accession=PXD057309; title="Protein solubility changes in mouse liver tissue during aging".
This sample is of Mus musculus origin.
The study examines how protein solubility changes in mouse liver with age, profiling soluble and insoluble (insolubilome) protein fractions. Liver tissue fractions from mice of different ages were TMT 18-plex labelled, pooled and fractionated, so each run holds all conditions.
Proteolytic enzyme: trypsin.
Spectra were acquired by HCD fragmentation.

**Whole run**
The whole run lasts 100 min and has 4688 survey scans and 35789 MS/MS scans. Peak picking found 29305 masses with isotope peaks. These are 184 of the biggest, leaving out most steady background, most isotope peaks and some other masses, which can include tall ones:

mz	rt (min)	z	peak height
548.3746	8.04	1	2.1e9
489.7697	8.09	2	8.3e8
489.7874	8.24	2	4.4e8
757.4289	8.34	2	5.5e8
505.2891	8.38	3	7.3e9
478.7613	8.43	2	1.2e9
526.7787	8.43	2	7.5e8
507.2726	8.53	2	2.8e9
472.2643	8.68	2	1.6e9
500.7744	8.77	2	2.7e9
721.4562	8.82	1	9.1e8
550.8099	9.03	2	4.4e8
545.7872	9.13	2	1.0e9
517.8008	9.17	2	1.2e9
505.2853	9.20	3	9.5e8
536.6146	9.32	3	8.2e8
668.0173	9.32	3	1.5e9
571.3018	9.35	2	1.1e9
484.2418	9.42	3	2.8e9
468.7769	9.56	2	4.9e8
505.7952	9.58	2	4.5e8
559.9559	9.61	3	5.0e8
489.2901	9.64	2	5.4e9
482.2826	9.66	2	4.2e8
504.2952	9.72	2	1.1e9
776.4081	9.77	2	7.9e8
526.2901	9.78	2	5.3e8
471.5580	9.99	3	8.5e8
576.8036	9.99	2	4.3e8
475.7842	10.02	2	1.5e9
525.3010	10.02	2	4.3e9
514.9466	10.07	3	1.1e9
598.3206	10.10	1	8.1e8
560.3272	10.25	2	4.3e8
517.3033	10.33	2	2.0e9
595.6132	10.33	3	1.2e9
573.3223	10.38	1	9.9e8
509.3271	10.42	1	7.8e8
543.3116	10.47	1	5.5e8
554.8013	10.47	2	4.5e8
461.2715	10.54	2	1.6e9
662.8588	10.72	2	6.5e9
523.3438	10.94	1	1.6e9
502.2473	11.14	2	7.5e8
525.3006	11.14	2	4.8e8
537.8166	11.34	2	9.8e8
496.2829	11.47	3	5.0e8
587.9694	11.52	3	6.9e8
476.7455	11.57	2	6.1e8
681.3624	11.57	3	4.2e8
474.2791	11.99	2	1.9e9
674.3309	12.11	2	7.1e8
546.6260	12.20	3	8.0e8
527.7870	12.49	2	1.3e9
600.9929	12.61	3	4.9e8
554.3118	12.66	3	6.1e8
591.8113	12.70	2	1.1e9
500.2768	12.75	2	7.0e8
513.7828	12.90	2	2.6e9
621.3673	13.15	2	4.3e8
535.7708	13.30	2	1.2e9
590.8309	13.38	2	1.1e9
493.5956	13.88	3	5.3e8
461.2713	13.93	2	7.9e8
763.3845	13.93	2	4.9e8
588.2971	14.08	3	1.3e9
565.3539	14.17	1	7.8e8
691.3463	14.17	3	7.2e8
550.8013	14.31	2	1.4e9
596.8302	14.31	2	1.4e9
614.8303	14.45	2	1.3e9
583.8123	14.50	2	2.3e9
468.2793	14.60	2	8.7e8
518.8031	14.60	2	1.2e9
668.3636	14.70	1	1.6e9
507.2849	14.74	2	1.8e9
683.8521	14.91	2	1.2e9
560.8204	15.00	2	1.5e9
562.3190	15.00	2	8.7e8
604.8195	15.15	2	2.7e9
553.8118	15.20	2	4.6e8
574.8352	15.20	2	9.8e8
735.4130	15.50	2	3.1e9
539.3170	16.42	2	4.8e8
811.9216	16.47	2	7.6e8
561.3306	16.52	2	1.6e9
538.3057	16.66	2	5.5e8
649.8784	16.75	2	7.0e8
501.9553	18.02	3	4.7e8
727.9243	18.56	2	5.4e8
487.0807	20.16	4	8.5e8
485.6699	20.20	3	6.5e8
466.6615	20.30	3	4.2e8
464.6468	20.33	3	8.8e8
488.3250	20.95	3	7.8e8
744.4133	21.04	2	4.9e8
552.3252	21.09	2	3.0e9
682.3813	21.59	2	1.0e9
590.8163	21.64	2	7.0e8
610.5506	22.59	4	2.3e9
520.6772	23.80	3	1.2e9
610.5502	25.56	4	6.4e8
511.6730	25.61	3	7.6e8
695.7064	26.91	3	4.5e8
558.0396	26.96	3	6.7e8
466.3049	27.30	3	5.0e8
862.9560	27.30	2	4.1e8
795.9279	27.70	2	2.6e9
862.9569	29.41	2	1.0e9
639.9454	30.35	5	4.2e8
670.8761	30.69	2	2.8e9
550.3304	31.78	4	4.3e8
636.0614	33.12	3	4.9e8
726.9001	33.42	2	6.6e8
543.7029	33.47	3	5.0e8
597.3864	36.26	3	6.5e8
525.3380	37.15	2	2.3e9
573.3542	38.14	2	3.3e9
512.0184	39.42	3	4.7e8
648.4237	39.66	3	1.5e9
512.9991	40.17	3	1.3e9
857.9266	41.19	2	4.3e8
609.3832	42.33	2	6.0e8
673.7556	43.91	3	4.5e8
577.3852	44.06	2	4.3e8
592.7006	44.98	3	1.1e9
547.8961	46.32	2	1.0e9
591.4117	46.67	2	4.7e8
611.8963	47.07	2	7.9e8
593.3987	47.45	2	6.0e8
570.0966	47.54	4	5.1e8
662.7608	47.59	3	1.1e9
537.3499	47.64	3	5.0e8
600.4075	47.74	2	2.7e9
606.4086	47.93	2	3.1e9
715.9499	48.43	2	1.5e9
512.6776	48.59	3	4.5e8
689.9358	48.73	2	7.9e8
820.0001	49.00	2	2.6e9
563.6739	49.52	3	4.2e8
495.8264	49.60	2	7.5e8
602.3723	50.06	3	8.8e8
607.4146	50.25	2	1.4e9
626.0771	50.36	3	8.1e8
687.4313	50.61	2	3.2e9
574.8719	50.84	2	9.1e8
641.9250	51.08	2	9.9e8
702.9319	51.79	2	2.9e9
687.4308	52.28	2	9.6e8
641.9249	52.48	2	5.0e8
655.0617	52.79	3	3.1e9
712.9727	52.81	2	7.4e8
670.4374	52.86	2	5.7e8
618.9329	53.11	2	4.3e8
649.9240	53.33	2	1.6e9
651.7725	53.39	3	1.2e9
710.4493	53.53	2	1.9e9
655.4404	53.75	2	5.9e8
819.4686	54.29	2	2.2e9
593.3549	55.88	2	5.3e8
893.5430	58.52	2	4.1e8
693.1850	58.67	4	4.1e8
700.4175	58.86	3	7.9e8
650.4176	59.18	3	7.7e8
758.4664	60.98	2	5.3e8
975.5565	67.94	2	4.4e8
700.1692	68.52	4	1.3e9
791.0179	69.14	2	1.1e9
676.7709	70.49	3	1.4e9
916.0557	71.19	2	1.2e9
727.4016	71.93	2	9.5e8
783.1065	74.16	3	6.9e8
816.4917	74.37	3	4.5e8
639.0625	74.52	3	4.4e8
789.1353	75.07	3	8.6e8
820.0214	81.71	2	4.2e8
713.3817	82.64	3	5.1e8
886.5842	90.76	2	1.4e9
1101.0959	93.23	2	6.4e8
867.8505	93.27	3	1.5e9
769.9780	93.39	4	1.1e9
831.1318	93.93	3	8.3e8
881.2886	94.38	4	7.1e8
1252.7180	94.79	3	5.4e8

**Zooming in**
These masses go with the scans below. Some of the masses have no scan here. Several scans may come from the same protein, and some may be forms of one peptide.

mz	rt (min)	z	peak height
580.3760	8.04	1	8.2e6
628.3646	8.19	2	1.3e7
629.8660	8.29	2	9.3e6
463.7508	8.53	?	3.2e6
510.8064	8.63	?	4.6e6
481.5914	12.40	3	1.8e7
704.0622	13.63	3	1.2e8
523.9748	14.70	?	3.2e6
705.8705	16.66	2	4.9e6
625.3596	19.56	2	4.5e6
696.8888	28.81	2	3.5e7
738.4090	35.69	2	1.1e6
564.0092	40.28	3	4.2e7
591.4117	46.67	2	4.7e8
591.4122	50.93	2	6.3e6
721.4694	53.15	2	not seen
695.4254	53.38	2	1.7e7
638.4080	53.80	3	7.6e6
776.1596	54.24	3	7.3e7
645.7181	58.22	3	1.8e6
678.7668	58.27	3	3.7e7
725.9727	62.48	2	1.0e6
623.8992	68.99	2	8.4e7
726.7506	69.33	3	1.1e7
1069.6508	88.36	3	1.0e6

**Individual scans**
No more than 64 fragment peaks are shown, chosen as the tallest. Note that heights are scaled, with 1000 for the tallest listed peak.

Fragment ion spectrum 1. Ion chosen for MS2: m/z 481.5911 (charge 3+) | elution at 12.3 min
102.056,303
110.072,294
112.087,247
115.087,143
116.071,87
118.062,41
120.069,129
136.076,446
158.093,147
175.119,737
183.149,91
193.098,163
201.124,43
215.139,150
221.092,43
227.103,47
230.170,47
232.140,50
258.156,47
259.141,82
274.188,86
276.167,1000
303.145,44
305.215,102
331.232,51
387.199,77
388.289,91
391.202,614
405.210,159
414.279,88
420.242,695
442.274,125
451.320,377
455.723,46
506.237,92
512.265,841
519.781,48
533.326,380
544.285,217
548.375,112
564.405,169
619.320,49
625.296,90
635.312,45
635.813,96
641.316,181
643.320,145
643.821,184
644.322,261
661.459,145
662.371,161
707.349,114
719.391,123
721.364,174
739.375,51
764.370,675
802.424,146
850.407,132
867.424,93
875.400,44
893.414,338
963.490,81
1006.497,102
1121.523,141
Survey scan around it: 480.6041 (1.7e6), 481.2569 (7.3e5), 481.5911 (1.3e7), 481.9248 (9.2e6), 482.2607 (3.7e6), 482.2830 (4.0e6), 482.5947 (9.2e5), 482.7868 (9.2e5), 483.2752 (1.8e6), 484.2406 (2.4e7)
Fragment assignments:
175.119 → y1
276.167 → y2
405.210 → y3
391.202 → y6++
455.723 → y7++
512.265 → y8++
420.242 → b1
533.326 → b2
662.371 → b3
719.391 → b4
519.781 → b6++
158.093 → y1-NH3
258.156 → y2-H2O
259.141 → y2-NH3
387.199 → y3-H2O
544.285 → y4-NH3
707.349 → y5-NH3
764.370 → y6-NH3
893.414 → y7-NH3
1006.497 → y8-NH3
193.098 → internal GY-CO
221.092 → internal GY
506.237 → internal EGYR
102.056 → immonium E
112.087 → immonium R-NH3
136.076 → immonium Y
305.215 → whole tag
Best candidate: [TMTpro]-DLEGYRETR (99%)
From: N-alpha-acetyltransferase 15, NatA auxiliary subunit (Naa15, Q80UM3) (or a close relative)

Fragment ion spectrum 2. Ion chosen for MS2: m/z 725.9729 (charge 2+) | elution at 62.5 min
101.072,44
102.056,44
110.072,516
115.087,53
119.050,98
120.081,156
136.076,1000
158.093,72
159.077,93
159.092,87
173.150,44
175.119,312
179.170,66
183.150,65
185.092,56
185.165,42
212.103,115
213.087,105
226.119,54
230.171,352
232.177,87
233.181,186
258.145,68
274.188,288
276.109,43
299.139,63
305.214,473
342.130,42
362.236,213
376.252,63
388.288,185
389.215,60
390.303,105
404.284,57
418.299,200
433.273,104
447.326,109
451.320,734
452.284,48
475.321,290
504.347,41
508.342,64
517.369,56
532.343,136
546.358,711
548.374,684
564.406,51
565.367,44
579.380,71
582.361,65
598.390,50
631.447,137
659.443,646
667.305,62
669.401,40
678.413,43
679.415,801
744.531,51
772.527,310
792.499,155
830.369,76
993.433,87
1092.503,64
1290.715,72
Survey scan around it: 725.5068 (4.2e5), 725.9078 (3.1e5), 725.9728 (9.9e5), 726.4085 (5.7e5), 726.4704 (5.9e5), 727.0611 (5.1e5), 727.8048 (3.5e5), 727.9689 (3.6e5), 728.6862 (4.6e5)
Fragment assignments:
451.320 → y1
582.361 → y2
679.415 → y3
792.499 → y4
362.236 → b1
475.321 → b2
546.358 → b3
659.443 → b4
772.527 → b5
447.326 → a2
631.447 → a4
744.531 → a5
305.214 → whole tag
Best candidate: [TMTpro]-GIAIIPMK[TMTpro] (95%)
From: Aldehyde oxidase 3 (Aox3, G3X982)

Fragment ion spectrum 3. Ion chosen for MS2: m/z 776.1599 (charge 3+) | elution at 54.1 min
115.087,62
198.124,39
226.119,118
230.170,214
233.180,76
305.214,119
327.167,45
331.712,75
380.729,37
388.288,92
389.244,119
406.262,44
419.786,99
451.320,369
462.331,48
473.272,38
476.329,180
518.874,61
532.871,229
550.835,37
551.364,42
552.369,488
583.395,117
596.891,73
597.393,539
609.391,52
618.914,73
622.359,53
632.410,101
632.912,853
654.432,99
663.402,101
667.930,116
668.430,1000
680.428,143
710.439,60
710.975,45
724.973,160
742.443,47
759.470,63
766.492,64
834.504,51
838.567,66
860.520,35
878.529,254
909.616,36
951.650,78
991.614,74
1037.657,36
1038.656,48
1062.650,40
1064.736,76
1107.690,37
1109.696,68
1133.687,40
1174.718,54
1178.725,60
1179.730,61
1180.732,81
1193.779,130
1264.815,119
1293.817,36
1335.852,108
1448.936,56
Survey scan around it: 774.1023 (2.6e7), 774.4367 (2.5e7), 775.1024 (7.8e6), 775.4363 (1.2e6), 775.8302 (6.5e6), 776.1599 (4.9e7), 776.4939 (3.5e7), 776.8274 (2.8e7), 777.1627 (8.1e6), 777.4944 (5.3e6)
Fragment assignments:
451.320 → y1
552.369 → y2
680.428 → y3
389.244 → y4++
878.529 → y5
991.614 → y6
1062.650 → y7
1133.687 → y8
406.262 → b1
838.567 → b2
419.786 → b2++
951.650 → b3
476.329 → b3++
1064.736 → b4
532.871 → b4++
1193.779 → b5
597.393 → b5++
1264.815 → b6
632.912 → b6++
1335.852 → b7
668.430 → b7++
1448.936 → b8
724.973 → b8++
663.402 → y3-NH3
331.712 → y3-H2O++
759.470 → y4-H2O
380.729 → y4-NH3++
860.520 → y5-H2O
766.492 → b9-H2O++
198.124 → internal PQ-CO
226.119 → internal PQ
327.167 → internal TPQ
305.214 → whole tag
Best candidate: [TMTpro]-TK[TMTpro]LLEAAITPQTK[TMTpro] (99%)
From: Cystathionine gamma-lyase (Cth, Q8VCN5)

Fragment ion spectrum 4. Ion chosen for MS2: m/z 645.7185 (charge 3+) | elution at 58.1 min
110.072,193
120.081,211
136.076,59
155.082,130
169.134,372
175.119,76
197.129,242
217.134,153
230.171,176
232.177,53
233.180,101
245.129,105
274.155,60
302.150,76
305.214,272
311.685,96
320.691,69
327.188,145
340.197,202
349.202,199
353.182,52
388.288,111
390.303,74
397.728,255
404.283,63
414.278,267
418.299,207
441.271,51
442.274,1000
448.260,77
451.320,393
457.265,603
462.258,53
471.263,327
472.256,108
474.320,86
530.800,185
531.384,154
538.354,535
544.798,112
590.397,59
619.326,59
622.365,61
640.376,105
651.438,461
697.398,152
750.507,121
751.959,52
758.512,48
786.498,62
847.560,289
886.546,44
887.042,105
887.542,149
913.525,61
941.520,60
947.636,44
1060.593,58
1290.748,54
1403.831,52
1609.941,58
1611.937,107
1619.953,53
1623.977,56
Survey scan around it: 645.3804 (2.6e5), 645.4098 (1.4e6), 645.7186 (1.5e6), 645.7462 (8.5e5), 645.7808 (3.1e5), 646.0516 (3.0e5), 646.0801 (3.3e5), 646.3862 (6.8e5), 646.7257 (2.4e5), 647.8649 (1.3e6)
Fragment assignments:
451.320 → y1
538.354 → y2
651.438 → y3
750.507 → y4
847.560 → y5
442.274 → b1
640.376 → b3
320.691 → b3++
697.398 → b4
349.202 → b4++
397.728 → b5++
941.520 → b6
471.263 → b6++
544.798 → b7++
622.365 → b3-H2O
311.685 → b3-H2O++
340.197 → b4-H2O++
462.258 → b6-H2O++
414.278 → a1
913.525 → a6
155.082 → internal GP
169.134 → internal PV-CO
197.129 → internal PV
217.134 → internal PF-CO
245.129 → internal PF
302.150 → internal GPF
353.182 → internal PTGP
110.072 → immonium H
120.081 → immonium F
305.214 → whole tag
Best candidate: [TMTpro]-HPTGPFFPVLSK[TMTpro] (99%)
From: G patch domain-containing protein 8 (Gpatch8, A2A6A1)

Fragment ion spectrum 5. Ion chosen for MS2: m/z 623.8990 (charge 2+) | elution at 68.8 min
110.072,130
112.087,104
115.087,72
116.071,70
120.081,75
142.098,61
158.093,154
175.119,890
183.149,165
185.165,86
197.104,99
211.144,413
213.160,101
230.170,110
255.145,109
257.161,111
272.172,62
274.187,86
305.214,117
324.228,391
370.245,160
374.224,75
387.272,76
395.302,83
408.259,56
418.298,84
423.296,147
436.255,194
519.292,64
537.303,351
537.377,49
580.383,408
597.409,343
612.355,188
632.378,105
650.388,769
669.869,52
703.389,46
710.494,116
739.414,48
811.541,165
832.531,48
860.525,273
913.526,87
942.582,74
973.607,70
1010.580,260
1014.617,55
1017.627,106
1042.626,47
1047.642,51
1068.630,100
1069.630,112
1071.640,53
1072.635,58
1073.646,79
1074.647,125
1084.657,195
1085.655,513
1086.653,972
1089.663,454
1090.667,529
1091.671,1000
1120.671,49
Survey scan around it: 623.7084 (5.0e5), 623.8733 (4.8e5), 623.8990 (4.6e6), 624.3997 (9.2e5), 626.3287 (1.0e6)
Fragment assignments:
175.119 → y1
274.187 → y2
387.272 → y3
597.409 → y5
710.494 → y6
811.541 → y7
436.255 → b1
537.303 → b2
650.388 → b3
860.525 → b5
973.607 → b6
158.093 → y1-NH3
257.161 → y2-NH3
370.245 → y3-NH3
580.383 → y5-NH3
519.292 → b2-H2O
632.378 → b3-H2O
408.259 → a1
832.531 → a5
324.228 → internal IPL
423.296 → internal PLLV
112.087 → immonium R-NH3
305.214 → whole tag
Best candidate: [TMTpro]-MTIPLLVR (99%)
From: Lon protease homolog 2, peroxisomal (Lonp2, Q9DBN5)

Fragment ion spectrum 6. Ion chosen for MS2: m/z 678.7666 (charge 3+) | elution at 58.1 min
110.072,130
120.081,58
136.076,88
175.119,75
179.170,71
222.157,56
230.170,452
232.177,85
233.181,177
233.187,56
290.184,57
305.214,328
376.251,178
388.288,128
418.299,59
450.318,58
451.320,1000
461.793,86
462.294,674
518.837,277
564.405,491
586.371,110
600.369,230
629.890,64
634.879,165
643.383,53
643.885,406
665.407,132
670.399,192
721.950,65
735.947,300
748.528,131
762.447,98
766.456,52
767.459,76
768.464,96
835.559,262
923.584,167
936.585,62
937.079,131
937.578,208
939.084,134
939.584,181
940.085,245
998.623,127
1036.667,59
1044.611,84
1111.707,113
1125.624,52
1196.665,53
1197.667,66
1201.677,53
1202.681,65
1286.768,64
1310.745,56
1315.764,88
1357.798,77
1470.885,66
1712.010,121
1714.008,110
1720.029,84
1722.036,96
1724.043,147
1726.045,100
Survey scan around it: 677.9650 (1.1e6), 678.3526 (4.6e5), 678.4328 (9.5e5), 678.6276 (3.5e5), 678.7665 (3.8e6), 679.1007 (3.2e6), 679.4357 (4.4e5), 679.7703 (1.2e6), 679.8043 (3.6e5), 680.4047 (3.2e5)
Fragment assignments:
451.320 → y1
564.405 → y2
748.528 → y4
835.559 → y5
998.623 → y6
1111.707 → y7
376.251 → b1
923.584 → b3
462.294 → b3++
1036.667 → b4
518.837 → b4++
600.369 → b5++
1286.768 → b6
643.885 → b6++
1357.798 → b7
1470.885 → b8
735.947 → b8++
634.879 → b6-H2O++
670.399 → b7-H2O++
136.076 → immonium Y
305.214 → whole tag
Best candidate: [TMTpro]-AK[TMTpro]DLYSALIK[TMTpro] (99%)
From: CAAX prenyl protease 1 homolog (Zmpste24, Q80W54)

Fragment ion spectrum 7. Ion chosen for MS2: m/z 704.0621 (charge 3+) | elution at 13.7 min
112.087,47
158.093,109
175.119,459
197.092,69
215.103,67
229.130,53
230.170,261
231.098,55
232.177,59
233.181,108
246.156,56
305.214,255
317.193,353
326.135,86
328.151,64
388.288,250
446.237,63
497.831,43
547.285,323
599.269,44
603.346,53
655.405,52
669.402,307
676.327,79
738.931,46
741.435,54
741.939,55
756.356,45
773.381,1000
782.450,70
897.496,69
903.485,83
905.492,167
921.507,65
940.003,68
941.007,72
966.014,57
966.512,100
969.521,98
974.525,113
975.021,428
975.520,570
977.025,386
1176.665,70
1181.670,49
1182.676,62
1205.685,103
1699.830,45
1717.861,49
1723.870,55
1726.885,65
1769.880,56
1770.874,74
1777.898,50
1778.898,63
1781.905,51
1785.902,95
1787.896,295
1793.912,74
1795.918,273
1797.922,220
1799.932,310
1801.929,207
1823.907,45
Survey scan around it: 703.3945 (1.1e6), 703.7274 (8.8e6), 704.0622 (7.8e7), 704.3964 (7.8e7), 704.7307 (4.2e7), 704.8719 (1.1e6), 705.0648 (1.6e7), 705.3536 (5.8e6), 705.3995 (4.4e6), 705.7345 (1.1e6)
Fragment assignments:
175.119 → y1
246.156 → y2
317.193 → y3
446.237 → y4
547.285 → y5
676.327 → y6
773.381 → y7
1205.685 → y8
603.346 → y8++
215.103 → b2
905.492 → b5
669.402 → b6++
782.450 → b8++
897.496 → b10++
158.093 → y1-NH3
229.130 → y2-NH3
756.356 → y7-NH3
197.092 → b2-H2O
326.135 → b3-H2O
328.151 → internal PET
599.269 → internal PETEAA
112.087 → immonium R-NH3
305.214 → whole tag
Best candidate: [Acetyl]-ATEEK[TMTpro]K[TMTpro]PETEAAR (99%)
From: WD repeat-containing protein 5 (Wdr5, P61965)

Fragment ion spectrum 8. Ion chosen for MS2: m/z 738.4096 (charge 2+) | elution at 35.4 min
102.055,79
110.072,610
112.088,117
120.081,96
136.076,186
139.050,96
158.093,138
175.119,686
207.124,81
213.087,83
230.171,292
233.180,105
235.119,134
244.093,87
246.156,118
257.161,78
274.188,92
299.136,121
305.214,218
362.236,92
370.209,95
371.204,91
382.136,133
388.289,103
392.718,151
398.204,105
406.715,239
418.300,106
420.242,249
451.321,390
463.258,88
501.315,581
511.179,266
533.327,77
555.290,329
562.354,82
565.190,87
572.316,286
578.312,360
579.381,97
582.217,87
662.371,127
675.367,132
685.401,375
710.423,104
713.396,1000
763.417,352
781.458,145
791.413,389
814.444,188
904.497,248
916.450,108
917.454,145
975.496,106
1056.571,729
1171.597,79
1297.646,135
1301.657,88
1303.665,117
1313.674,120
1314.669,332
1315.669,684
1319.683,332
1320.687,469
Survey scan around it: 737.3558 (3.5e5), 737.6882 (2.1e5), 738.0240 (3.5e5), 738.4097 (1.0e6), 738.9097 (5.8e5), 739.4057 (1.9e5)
Fragment assignments:
175.119 → y1
274.188 → y2
572.316 → y5
685.401 → y6
814.444 → y7
1056.571 → y9
420.242 → b1
533.327 → b2
662.371 → b3
791.413 → b4
904.497 → b5
158.093 → y1-NH3
257.161 → y2-NH3
371.204 → y3-NH3
555.290 → y5-NH3
763.417 → a4
299.136 → internal PSN
398.204 → internal PSNV
102.055 → immonium E
112.088 → immonium R-NH3
305.214 → whole tag
Best candidate: [TMTpro]-DLEEIPSNVR (99%)
From: Lon protease homolog 2, peroxisomal (Lonp2, Q9DBN5)

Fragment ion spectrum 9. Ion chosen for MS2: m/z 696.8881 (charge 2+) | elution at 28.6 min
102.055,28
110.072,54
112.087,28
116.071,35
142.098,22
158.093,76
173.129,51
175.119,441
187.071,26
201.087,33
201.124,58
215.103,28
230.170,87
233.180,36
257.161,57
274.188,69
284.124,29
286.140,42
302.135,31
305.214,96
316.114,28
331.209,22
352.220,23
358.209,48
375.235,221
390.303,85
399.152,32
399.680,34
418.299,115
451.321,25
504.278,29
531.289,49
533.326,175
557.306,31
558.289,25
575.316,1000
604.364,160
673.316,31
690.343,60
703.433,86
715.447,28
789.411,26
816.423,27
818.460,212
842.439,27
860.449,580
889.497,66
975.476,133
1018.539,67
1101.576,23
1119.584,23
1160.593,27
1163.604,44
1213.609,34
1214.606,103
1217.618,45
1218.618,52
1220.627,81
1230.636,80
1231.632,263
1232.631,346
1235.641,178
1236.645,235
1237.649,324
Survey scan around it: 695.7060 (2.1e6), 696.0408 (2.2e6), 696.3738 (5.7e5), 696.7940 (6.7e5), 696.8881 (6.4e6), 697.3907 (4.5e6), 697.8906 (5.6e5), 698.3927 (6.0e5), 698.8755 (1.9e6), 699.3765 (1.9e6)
Fragment assignments:
175.119 → y1
274.188 → y2
375.235 → y3
504.278 → y4
575.316 → y5
690.343 → y6
789.411 → y7
860.449 → y8
975.476 → y9
418.299 → b1
533.326 → b2
604.364 → b3
703.433 → b4
818.460 → b5
889.497 → b6
1018.539 → b7
1119.584 → b8
158.093 → y1-NH3
257.161 → y2-NH3
358.209 → y3-NH3
557.306 → y5-H2O
558.289 → y5-NH3
673.316 → y6-NH3
842.439 → y8-H2O
1101.576 → b8-H2O
390.303 → a1
173.129 → internal TV-CO
187.071 → internal DA
201.087 → internal AE
201.124 → internal TV
215.103 → internal VD
284.124 → internal AET-H2O
286.140 → internal DAV
302.135 → internal AET
316.114 → internal DAE
102.055 → immonium E
112.087 → immonium R-NH3
305.214 → whole tag
Best candidate: [TMTpro]-IDAVDAETVR (99%)
From: Mitochondrial-processing peptidase subunit beta (Pmpcb, Q9CXT8)

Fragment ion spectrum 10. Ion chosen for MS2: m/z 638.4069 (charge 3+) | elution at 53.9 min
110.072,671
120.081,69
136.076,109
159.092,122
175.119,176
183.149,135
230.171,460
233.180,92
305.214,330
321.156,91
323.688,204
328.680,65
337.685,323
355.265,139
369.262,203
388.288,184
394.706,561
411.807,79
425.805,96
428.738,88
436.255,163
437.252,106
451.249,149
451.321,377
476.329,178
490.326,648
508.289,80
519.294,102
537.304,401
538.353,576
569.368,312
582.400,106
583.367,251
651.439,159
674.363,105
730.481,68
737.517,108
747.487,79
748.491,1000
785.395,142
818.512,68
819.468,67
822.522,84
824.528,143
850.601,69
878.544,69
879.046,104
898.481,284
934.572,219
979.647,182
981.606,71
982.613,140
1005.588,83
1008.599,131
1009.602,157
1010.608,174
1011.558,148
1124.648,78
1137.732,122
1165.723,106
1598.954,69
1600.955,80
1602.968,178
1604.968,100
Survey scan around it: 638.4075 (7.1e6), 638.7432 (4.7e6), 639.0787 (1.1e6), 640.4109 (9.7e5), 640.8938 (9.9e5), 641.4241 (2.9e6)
Fragment assignments:
451.321 → y1
538.353 → y2
651.439 → y3
748.491 → y4
934.572 → y5
737.517 → b1
369.262 → b1++
850.601 → b2
425.805 → b2++
979.647 → b3
490.326 → b3++
1165.723 → b4
583.367 → b4++
730.481 → y4-H2O
1137.732 → a4
159.092 → immonium W
305.214 → whole tag
Best candidate: [TMTpro]-K[TMTpro]LEWPLSK[TMTpro] (99%)
From: Glyoxalase domain-containing protein 4 (Glod4, Q9CPV4)
Probably co-isolated: [TMTpro]-MTHNLLLNYGLYR, charge 3, m/z 638.02; its peaks: y1 175.119, y4 508.289, b2 537.304, b3 674.363, y6 785.395, y7 898.481, y8 1011.558, y9 1124.648

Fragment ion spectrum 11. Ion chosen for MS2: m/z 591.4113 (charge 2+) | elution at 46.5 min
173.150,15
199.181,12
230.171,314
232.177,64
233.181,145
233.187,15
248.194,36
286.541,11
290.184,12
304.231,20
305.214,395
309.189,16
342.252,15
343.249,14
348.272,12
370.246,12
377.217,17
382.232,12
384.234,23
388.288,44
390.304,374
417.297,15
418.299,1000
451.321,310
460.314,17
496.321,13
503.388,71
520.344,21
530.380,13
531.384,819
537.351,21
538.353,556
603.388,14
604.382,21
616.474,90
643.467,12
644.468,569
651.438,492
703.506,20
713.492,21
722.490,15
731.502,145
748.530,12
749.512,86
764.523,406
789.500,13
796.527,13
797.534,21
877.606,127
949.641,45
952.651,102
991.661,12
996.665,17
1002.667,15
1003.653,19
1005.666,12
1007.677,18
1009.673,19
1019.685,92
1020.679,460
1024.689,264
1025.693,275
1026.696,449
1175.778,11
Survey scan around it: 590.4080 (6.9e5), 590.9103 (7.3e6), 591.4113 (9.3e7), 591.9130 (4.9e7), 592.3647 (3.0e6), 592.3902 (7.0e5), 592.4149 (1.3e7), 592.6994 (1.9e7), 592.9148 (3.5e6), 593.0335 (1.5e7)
Fragment assignments: nothing assigned
Best candidate: no confident match

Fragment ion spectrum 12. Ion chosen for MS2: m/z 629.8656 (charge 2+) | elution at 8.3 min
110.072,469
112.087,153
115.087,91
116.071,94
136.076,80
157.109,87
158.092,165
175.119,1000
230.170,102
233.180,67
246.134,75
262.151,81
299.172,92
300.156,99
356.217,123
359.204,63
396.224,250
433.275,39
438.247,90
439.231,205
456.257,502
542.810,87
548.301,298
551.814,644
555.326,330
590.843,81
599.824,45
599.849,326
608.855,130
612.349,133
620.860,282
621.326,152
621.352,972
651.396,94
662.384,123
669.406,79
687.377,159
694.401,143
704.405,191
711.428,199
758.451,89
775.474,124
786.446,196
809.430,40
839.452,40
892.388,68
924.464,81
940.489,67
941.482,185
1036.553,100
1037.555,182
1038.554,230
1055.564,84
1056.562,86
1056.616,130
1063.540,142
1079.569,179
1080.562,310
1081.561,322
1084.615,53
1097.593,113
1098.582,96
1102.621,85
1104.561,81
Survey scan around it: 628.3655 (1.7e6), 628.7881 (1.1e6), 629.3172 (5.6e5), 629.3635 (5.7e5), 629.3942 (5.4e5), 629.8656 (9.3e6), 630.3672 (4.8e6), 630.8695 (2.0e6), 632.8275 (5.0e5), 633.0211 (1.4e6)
Fragment assignments:
175.119 → y1
262.151 → y2
359.204 → y3
456.257 → y4
555.326 → y5
711.428 → y6
356.217 → y6++
433.275 → b1
548.301 → b2
704.405 → b3
1084.615 → b7
542.810 → b7++
157.109 → y1-H2O
158.092 → y1-NH3
438.247 → y4-H2O
439.231 → y4-NH3
694.401 → y6-NH3
809.430 → y7-NH3
687.377 → b3-NH3
786.446 → b4-NH3
1056.616 → a7
620.860 → precursor-H2O++
621.352 → precursor-NH3++
112.087 → immonium R-NH3
Best candidate: [TMTpro]-QDRVPPSR (99%)
From: Fibronectin (Fn1, P11276)

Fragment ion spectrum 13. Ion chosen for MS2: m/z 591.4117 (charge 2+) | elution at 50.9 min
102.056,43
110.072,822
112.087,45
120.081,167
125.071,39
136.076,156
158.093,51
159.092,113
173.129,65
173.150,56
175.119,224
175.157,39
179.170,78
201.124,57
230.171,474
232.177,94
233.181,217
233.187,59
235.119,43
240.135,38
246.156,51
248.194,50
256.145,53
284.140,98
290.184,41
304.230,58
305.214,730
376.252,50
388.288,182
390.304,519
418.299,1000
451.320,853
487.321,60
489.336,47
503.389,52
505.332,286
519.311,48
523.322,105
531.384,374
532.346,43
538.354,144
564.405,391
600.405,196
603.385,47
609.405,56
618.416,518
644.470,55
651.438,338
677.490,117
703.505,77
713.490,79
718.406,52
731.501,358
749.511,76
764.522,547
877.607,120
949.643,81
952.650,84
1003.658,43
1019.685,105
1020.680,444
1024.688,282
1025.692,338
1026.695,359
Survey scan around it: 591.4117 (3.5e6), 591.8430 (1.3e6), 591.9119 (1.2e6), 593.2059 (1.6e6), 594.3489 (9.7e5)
Fragment assignments: nothing assigned
Best candidate: not identified

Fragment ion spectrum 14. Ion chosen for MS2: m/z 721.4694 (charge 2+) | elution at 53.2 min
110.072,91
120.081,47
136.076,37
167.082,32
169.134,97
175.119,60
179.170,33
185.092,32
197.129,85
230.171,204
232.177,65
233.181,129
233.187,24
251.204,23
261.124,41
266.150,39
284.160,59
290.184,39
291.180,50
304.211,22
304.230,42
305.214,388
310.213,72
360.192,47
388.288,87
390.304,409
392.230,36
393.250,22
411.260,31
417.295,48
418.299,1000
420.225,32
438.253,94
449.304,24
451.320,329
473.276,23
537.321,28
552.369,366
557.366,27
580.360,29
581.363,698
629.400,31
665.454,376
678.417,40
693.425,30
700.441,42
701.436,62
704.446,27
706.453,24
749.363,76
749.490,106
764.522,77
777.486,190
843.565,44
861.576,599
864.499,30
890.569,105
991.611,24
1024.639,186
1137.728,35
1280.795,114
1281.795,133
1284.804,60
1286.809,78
Fragment assignments:
451.320 → y1
552.369 → y2
665.454 → y3
764.522 → y4
861.576 → y5
1024.639 → y6
418.299 → b1
581.363 → b2
678.417 → b3
777.486 → b4
890.569 → b5
991.611 → b6
843.565 → y5-H2O
390.304 → a1
749.490 → a4
169.134 → internal PV-CO
197.129 → internal PV
261.124 → internal YP
310.213 → internal PVL
360.192 → internal YPV
411.260 → internal PVLT
473.276 → internal YPVL
136.076 → immonium Y
305.214 → whole tag
Best candidate: [TMTpro]-LYPVLTK[TMTpro] (99%)
From: Peroxisomal membrane protein 2 (Pxmp2, P42925)

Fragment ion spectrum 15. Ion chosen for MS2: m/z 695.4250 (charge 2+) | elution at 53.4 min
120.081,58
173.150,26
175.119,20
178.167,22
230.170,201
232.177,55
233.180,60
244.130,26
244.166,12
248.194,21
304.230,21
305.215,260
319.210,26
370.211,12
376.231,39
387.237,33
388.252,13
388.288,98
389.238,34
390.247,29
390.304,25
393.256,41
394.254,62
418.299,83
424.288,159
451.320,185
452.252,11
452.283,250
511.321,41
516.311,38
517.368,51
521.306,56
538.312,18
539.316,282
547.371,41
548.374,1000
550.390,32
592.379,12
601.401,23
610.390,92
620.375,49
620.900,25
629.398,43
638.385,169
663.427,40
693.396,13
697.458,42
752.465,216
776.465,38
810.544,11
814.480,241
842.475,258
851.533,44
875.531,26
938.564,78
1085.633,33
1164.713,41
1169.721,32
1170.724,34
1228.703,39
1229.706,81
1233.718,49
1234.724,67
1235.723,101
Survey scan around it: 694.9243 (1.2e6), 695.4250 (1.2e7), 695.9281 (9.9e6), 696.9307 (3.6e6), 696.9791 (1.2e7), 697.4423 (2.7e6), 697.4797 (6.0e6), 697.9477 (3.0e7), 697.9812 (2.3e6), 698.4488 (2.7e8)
Fragment assignments:
451.320 → y1
548.374 → y2
752.465 → y4
851.533 → y5
938.564 → y6
452.283 → b1
539.316 → b2
638.385 → b3
842.475 → b5
521.306 → b2-H2O
620.375 → b3-H2O
424.288 → a1
511.321 → a2
610.390 → a3
814.480 → a5
244.130 → internal SVG
120.081 → immonium F
305.215 → whole tag
Best candidate: [TMTpro]-FSVGFPK[TMTpro] (95%)
From: Aldehyde oxidase 3 (Aox3, G3X982)

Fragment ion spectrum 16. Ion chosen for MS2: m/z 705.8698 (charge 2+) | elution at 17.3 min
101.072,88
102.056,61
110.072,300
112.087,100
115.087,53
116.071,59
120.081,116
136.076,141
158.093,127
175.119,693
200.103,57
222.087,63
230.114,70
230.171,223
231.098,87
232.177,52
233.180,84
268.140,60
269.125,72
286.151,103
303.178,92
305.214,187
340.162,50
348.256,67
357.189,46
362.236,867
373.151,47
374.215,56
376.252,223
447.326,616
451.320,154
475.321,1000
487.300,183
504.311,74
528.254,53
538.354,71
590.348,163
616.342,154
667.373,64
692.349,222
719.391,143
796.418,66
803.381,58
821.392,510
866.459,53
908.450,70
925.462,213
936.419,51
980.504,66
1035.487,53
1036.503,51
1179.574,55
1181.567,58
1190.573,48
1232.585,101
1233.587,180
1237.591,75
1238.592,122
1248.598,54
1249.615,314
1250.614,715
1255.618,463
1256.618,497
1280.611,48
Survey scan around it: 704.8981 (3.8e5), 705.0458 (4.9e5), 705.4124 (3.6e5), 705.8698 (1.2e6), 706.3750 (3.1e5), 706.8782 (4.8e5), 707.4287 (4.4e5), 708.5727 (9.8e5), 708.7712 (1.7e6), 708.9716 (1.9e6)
Fragment assignments:
175.119 → y1
303.178 → y2
692.349 → y5
821.392 → y6
936.419 → y7
1035.487 → y8
376.252 → b1
475.321 → b2
590.348 → b3
719.391 → b4
866.459 → b5
980.504 → b6
158.093 → y1-NH3
286.151 → y2-NH3
528.254 → y4-NH3
803.381 → y6-H2O
348.256 → a1
447.326 → a2
101.072 → immonium Q
102.056 → immonium E
112.087 → immonium R-NH3
120.081 → immonium F
305.214 → whole tag
Best candidate: [TMTpro]-AVDEFNQQR (99%)
From: Aldehyde oxidase 3 (Aox3, G3X982)

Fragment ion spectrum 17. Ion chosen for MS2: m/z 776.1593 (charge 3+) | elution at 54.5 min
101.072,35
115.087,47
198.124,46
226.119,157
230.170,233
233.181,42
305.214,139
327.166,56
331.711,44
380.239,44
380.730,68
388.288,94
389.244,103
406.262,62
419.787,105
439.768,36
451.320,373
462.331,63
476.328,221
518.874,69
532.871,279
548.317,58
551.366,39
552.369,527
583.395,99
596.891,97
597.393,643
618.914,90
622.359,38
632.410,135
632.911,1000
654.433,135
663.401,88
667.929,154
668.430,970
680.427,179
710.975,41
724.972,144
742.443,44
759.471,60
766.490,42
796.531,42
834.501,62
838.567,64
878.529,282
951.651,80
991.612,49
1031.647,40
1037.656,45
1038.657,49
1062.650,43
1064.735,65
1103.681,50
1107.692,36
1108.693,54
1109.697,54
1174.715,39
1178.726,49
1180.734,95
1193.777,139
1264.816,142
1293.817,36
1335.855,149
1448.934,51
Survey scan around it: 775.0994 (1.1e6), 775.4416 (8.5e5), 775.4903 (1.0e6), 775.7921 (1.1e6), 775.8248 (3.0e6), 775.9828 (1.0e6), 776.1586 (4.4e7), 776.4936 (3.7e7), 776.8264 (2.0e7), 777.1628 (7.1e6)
Same precursor as scan 3 and at about the same time. Recurring here: that scan's b8++, y1, y2, y3, y4++, y5, y6 and y7.
Fragment assignments:
451.320 → y1
552.369 → y2
680.427 → y3
389.244 → y4++
878.529 → y5
439.768 → y5++
991.612 → y6
1062.650 → y7
406.262 → b1
838.567 → b2
419.787 → b2++
951.651 → b3
476.328 → b3++
1064.735 → b4
532.871 → b4++
1193.777 → b5
597.393 → b5++
1264.816 → b6
632.911 → b6++
1335.855 → b7
668.430 → b7++
1448.934 → b8
724.972 → b8++
663.401 → y3-NH3
331.711 → y3-H2O++
759.471 → y4-H2O
380.239 → y4-H2O++
380.730 → y4-NH3++
766.490 → b9-H2O++
198.124 → internal PQ-CO
226.119 → internal PQ
327.166 → internal TPQ
101.072 → immonium Q
305.214 → whole tag
Best candidate: [TMTpro]-TK[TMTpro]LLEAAITPQTK[TMTpro] (99%)
From: Cystathionine gamma-lyase (Cth, Q8VCN5)

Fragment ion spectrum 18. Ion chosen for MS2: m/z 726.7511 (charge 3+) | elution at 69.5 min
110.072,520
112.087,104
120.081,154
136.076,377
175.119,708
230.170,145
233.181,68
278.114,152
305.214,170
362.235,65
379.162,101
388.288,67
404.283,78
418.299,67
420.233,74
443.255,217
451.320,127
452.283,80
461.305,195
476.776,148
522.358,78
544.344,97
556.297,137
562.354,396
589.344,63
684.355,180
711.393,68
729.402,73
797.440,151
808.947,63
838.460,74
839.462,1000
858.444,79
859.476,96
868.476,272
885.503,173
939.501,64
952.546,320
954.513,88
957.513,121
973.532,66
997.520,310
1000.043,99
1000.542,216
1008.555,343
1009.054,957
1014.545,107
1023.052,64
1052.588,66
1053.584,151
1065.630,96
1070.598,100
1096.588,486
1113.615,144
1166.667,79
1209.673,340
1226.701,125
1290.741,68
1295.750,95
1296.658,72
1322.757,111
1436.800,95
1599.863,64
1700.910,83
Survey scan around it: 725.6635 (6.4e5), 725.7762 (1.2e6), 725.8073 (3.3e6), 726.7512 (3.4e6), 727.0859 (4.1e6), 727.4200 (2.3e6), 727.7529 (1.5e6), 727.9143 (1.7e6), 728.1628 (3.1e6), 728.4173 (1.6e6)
Fragment assignments:
175.119 → y1
885.503 → y7
443.255 → y7++
1014.545 → y8
1113.615 → y9
1226.701 → y10
808.947 → y13++
859.476 → y14++
362.235 → b1
461.305 → b2
562.354 → b3
839.462 → b5
952.546 → b6
1065.630 → b7
556.297 → y4-NH3
684.355 → y5-NH3
797.440 → y6-NH3
868.476 → y7-NH3
997.520 → y8-NH3
1096.588 → y9-NH3
1209.673 → y10-NH3
1322.757 → y11-NH3
1436.800 → y12-NH3
1599.863 → y13-NH3
1700.910 → y14-NH3
544.344 → b3-H2O
278.114 → internal YN
379.162 → internal TYN
112.087 → immonium R-NH3
136.076 → immonium Y
305.214 → whole tag
Best candidate: [TMTpro]-GVTYNIIVEALQNQRR (99%)
From: Fibronectin (Fn1, P11276)

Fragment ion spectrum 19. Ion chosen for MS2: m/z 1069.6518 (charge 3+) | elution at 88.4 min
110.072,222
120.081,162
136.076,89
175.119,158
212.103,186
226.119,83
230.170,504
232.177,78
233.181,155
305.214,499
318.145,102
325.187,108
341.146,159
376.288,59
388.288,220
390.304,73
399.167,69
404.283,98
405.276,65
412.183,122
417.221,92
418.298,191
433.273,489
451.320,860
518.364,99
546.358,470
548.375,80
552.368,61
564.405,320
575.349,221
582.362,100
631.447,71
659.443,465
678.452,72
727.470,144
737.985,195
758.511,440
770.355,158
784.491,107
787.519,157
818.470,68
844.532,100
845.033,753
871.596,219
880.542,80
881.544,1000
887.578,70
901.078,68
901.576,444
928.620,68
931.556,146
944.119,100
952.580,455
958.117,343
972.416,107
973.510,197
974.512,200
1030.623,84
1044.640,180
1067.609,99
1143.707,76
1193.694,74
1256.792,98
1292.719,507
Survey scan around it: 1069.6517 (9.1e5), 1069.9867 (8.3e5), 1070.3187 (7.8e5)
Fragment assignments:
451.320 → y1
564.405 → y2
727.470 → y3
784.491 → y4
881.544 → y5
952.580 → y6
1067.609 → y7
1292.719 → y9
433.273 → b1
546.358 → b2
659.443 → b3
758.511 → b4
871.596 → b5
928.620 → b6
737.985 → b8++
787.519 → b9++
845.033 → b10++
901.576 → b11++
958.117 → b12++
405.276 → a1
518.364 → a2
631.447 → a3
226.119 → internal PQ
318.145 → internal PGY
341.146 → internal PQD
412.183 → internal PQDA
136.076 → immonium Y
305.214 → whole tag
Best candidate: [TMTpro]-QLIVLGNK[TMTpro]VDLLPQDAPGYLK[TMTpro] (99%)
From: Nitric oxide-associated protein 1 (Noa1, Q9JJG9)

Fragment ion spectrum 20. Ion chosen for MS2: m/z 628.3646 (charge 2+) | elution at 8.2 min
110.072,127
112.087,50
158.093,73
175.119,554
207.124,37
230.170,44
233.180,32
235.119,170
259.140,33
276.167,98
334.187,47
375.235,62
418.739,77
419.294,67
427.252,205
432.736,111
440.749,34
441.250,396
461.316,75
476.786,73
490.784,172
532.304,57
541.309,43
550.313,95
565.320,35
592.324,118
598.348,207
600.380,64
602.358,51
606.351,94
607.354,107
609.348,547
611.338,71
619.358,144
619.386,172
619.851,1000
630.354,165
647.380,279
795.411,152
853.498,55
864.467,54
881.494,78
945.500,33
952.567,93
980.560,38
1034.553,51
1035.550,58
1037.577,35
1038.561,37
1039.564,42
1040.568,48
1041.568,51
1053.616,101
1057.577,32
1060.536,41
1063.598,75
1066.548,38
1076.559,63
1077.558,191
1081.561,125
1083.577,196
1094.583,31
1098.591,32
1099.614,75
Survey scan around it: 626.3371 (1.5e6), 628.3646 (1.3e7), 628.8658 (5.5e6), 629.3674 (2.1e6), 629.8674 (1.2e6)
Fragment assignments:
175.119 → y1
276.167 → y2
375.235 → y3
609.348 → y5
795.411 → y7
461.316 → b1
647.380 → b3
881.494 → b5
441.250 → b5++
980.560 → b6
490.784 → b6++
541.309 → b7++
158.093 → y1-NH3
259.140 → y2-NH3
592.324 → y5-NH3
630.354 → b3-NH3
864.467 → b5-NH3
432.736 → b5-NH3++
1063.598 → b7-H2O
532.304 → b7-H2O++
619.386 → a3
853.498 → a5
952.567 → a6
619.358 → precursor-H2O++
619.851 → precursor-NH3++
207.124 → internal PH-CO
235.119 → internal PH
334.187 → internal PHV
110.072 → immonium H
112.087 → immonium R-NH3
Best candidate: [TMTpro]-RGEPHVTR (98%)
From: Serine/threonine-protein phosphatase 2A catalytic subunit alpha isoform (Ppp2ca, P63330) (or a close relative)

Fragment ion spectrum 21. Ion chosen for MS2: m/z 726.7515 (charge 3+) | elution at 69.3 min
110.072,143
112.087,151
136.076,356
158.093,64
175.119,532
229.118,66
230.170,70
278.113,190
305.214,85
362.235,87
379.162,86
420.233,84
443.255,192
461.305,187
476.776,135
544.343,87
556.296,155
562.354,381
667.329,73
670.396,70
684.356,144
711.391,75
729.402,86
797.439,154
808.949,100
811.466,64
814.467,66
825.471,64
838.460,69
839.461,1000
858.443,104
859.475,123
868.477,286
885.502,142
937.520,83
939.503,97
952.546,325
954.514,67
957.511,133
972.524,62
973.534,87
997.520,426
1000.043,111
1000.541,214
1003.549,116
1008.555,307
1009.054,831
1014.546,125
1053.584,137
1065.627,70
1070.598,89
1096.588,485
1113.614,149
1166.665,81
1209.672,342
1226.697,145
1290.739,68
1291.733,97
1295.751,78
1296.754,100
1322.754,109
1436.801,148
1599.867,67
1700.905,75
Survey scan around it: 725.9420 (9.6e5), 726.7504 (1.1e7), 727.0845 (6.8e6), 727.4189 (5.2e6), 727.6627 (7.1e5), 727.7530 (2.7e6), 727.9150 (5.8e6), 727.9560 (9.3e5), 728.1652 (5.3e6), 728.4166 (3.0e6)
Same precursor as scan 18 and at about the same time. Shared peaks include that scan's y1, y7, y7++, y8, y9, y10, y13++ and y14++.
Fragment assignments:
175.119 → y1
814.467 → y6
885.502 → y7
443.255 → y7++
1014.546 → y8
1113.614 → y9
1226.697 → y10
670.396 → y11++
808.949 → y13++
859.475 → y14++
362.235 → b1
461.305 → b2
562.354 → b3
839.461 → b5
952.546 → b6
1065.627 → b7
158.093 → y1-NH3
556.296 → y4-NH3
684.356 → y5-NH3
797.439 → y6-NH3
868.477 → y7-NH3
997.520 → y8-NH3
1096.588 → y9-NH3
1209.672 → y10-NH3
1322.754 → y11-NH3
1436.801 → y12-NH3
1599.867 → y13-NH3
1700.905 → y14-NH3
544.343 → b3-H2O
811.466 → a5
229.118 → internal VE
278.113 → internal YN
379.162 → internal TYN
112.087 → immonium R-NH3
136.076 → immonium Y
305.214 → whole tag
Best candidate: [TMTpro]-GVTYNIIVEALQNQRR (99%)
From: Fibronectin (Fn1, P11276)

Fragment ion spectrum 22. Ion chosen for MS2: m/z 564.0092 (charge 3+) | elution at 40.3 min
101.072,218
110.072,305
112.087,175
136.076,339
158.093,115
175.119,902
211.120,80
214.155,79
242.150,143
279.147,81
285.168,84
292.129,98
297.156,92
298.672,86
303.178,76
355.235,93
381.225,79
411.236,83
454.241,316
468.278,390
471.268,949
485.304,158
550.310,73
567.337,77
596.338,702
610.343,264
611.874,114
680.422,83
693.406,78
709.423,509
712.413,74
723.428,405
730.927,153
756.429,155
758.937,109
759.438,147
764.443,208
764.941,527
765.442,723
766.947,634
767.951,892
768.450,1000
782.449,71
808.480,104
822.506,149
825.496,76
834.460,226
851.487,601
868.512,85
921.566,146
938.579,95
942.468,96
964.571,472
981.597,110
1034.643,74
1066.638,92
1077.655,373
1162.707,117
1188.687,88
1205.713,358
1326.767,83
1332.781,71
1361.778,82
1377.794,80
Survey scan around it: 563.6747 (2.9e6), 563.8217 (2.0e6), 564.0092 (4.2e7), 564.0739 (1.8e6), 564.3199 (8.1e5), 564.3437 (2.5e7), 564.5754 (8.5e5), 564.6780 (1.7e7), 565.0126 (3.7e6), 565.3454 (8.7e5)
Fragment assignments:
175.119 → y1
303.178 → y2
471.268 → y4
868.512 → y7
981.597 → y8
611.874 → y10++
468.278 → b1
596.338 → b2
709.423 → b3
822.506 → b4
158.093 → y1-NH3
285.168 → y2-H2O
454.241 → y4-NH3
610.343 → y5-NH3
723.428 → y6-NH3
851.487 → y7-NH3
964.571 → y8-NH3
1077.655 → y9-NH3
1205.713 → y10-NH3
214.155 → internal QL-CO
242.150 → internal QL
297.156 → internal PAQ
355.235 → internal QLL
101.072 → immonium Q
112.087 → immonium R-NH3
136.076 → immonium Y
Best candidate: [TMTpro]-YQLLQLRPAQR (99%)
From: N-alpha-acetyltransferase 15, NatA auxiliary subunit (Naa15, Q80UM3)

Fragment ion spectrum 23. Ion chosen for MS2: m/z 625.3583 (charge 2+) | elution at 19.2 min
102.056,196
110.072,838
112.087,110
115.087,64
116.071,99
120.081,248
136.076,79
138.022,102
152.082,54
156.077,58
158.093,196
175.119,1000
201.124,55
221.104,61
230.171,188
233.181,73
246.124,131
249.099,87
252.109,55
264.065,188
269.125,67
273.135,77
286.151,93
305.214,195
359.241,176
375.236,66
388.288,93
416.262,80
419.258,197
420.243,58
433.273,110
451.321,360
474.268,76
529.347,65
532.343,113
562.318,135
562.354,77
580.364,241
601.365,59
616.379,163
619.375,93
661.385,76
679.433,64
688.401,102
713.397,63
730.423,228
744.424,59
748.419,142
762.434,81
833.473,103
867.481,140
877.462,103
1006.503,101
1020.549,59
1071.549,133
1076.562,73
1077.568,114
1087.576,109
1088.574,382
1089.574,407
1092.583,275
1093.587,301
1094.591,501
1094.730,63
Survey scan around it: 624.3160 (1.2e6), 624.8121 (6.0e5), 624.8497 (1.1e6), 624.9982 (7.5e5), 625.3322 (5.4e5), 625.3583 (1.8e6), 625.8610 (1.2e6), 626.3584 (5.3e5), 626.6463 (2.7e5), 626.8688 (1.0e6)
Fragment assignments:
175.119 → y1
688.401 → y6
433.273 → b1
562.318 → b2
661.385 → b3
762.434 → b4
833.473 → b5
158.093 → y1-NH3
286.151 → y2-H2O
744.424 → b4-H2O
102.056 → immonium E
112.087 → immonium R-NH3
305.214 → whole tag
Best candidate: [TMTpro]-QEVTALER (99%)
From: Protein FAM114A2 (Fam114a2, Q8VE88)

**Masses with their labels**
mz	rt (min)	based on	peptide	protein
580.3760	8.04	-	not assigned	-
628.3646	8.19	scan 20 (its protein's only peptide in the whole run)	[TMTpro]-RGEPHVTR	Ppp2ca (or a close relative) (rests on one peptide)
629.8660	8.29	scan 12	[TMTpro]-QDRVPPSR	Fn1
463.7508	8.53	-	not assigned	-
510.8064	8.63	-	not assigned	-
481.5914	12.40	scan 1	[TMTpro]-DLEGYRETR	Naa15 (or a close relative)
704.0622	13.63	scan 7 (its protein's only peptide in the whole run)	[Acetyl]-ATEEK[TMTpro]K[TMTpro]PETEAAR	Wdr5 (rests on one peptide)
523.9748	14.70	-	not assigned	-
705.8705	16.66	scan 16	[TMTpro]-AVDEFNQQR	Aox3
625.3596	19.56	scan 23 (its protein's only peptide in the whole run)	[TMTpro]-QEVTALER	Fam114a2 (rests on one peptide)
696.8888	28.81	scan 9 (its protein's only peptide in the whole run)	[TMTpro]-IDAVDAETVR	Pmpcb (rests on one peptide)
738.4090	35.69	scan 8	[TMTpro]-DLEEIPSNVR	Lonp2
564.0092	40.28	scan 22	[TMTpro]-YQLLQLRPAQR	Naa15
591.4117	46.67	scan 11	not assigned	-
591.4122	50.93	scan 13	not assigned	-
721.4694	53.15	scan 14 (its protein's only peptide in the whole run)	[TMTpro]-LYPVLTK[TMTpro]	Pxmp2 (rests on one peptide)
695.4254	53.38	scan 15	[TMTpro]-FSVGFPK[TMTpro]	Aox3
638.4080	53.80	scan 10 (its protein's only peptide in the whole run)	[TMTpro]-K[TMTpro]LEWPLSK[TMTpro]	Glod4 (rests on one peptide)
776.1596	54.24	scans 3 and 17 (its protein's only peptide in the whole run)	[TMTpro]-TK[TMTpro]LLEAAITPQTK[TMTpro]	Cth (rests on one peptide)
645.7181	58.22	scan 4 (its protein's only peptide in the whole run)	[TMTpro]-HPTGPFFPVLSK[TMTpro]	Gpatch8 (rests on one peptide)
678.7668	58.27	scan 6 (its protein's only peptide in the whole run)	[TMTpro]-AK[TMTpro]DLYSALIK[TMTpro]	Zmpste24 (rests on one peptide)
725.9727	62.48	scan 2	[TMTpro]-GIAIIPMK[TMTpro]	Aox3
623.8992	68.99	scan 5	[TMTpro]-MTIPLLVR	Lonp2
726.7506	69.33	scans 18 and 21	[TMTpro]-GVTYNIIVEALQNQRR	Fn1
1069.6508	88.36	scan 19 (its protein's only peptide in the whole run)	[TMTpro]-QLIVLGNK[TMTpro]VDLLPQDAPGYLK[TMTpro]	Noa1 (rests on one peptide)

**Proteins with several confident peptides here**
- Scans 1 and 22: 2 peptides of N-alpha-acetyltransferase 15, NatA auxiliary subunit (Naa15, Q80UM3). These scans cover residues 129-148 of its 865 residues. 1 of the peptides could also come from a close relative.
- Scans 2, 15 and 16: 3 peptides of Aldehyde oxidase 3 (Aox3, G3X982). These scans cover residues 988-996 and 1002-1016 of its 1335 residues.
- Scans 5 and 8: 2 peptides of Lon protease homolog 2, peroxisomal (Lonp2, Q9DBN5). These scans cover residues 213-220 and 807-816 of its 852 residues.
- Scans 12, 18 and 21: 2 peptides of Fibronectin (Fn1, P11276). These scans cover residues 1493-1500 and 2255-2270 of its 2477 residues.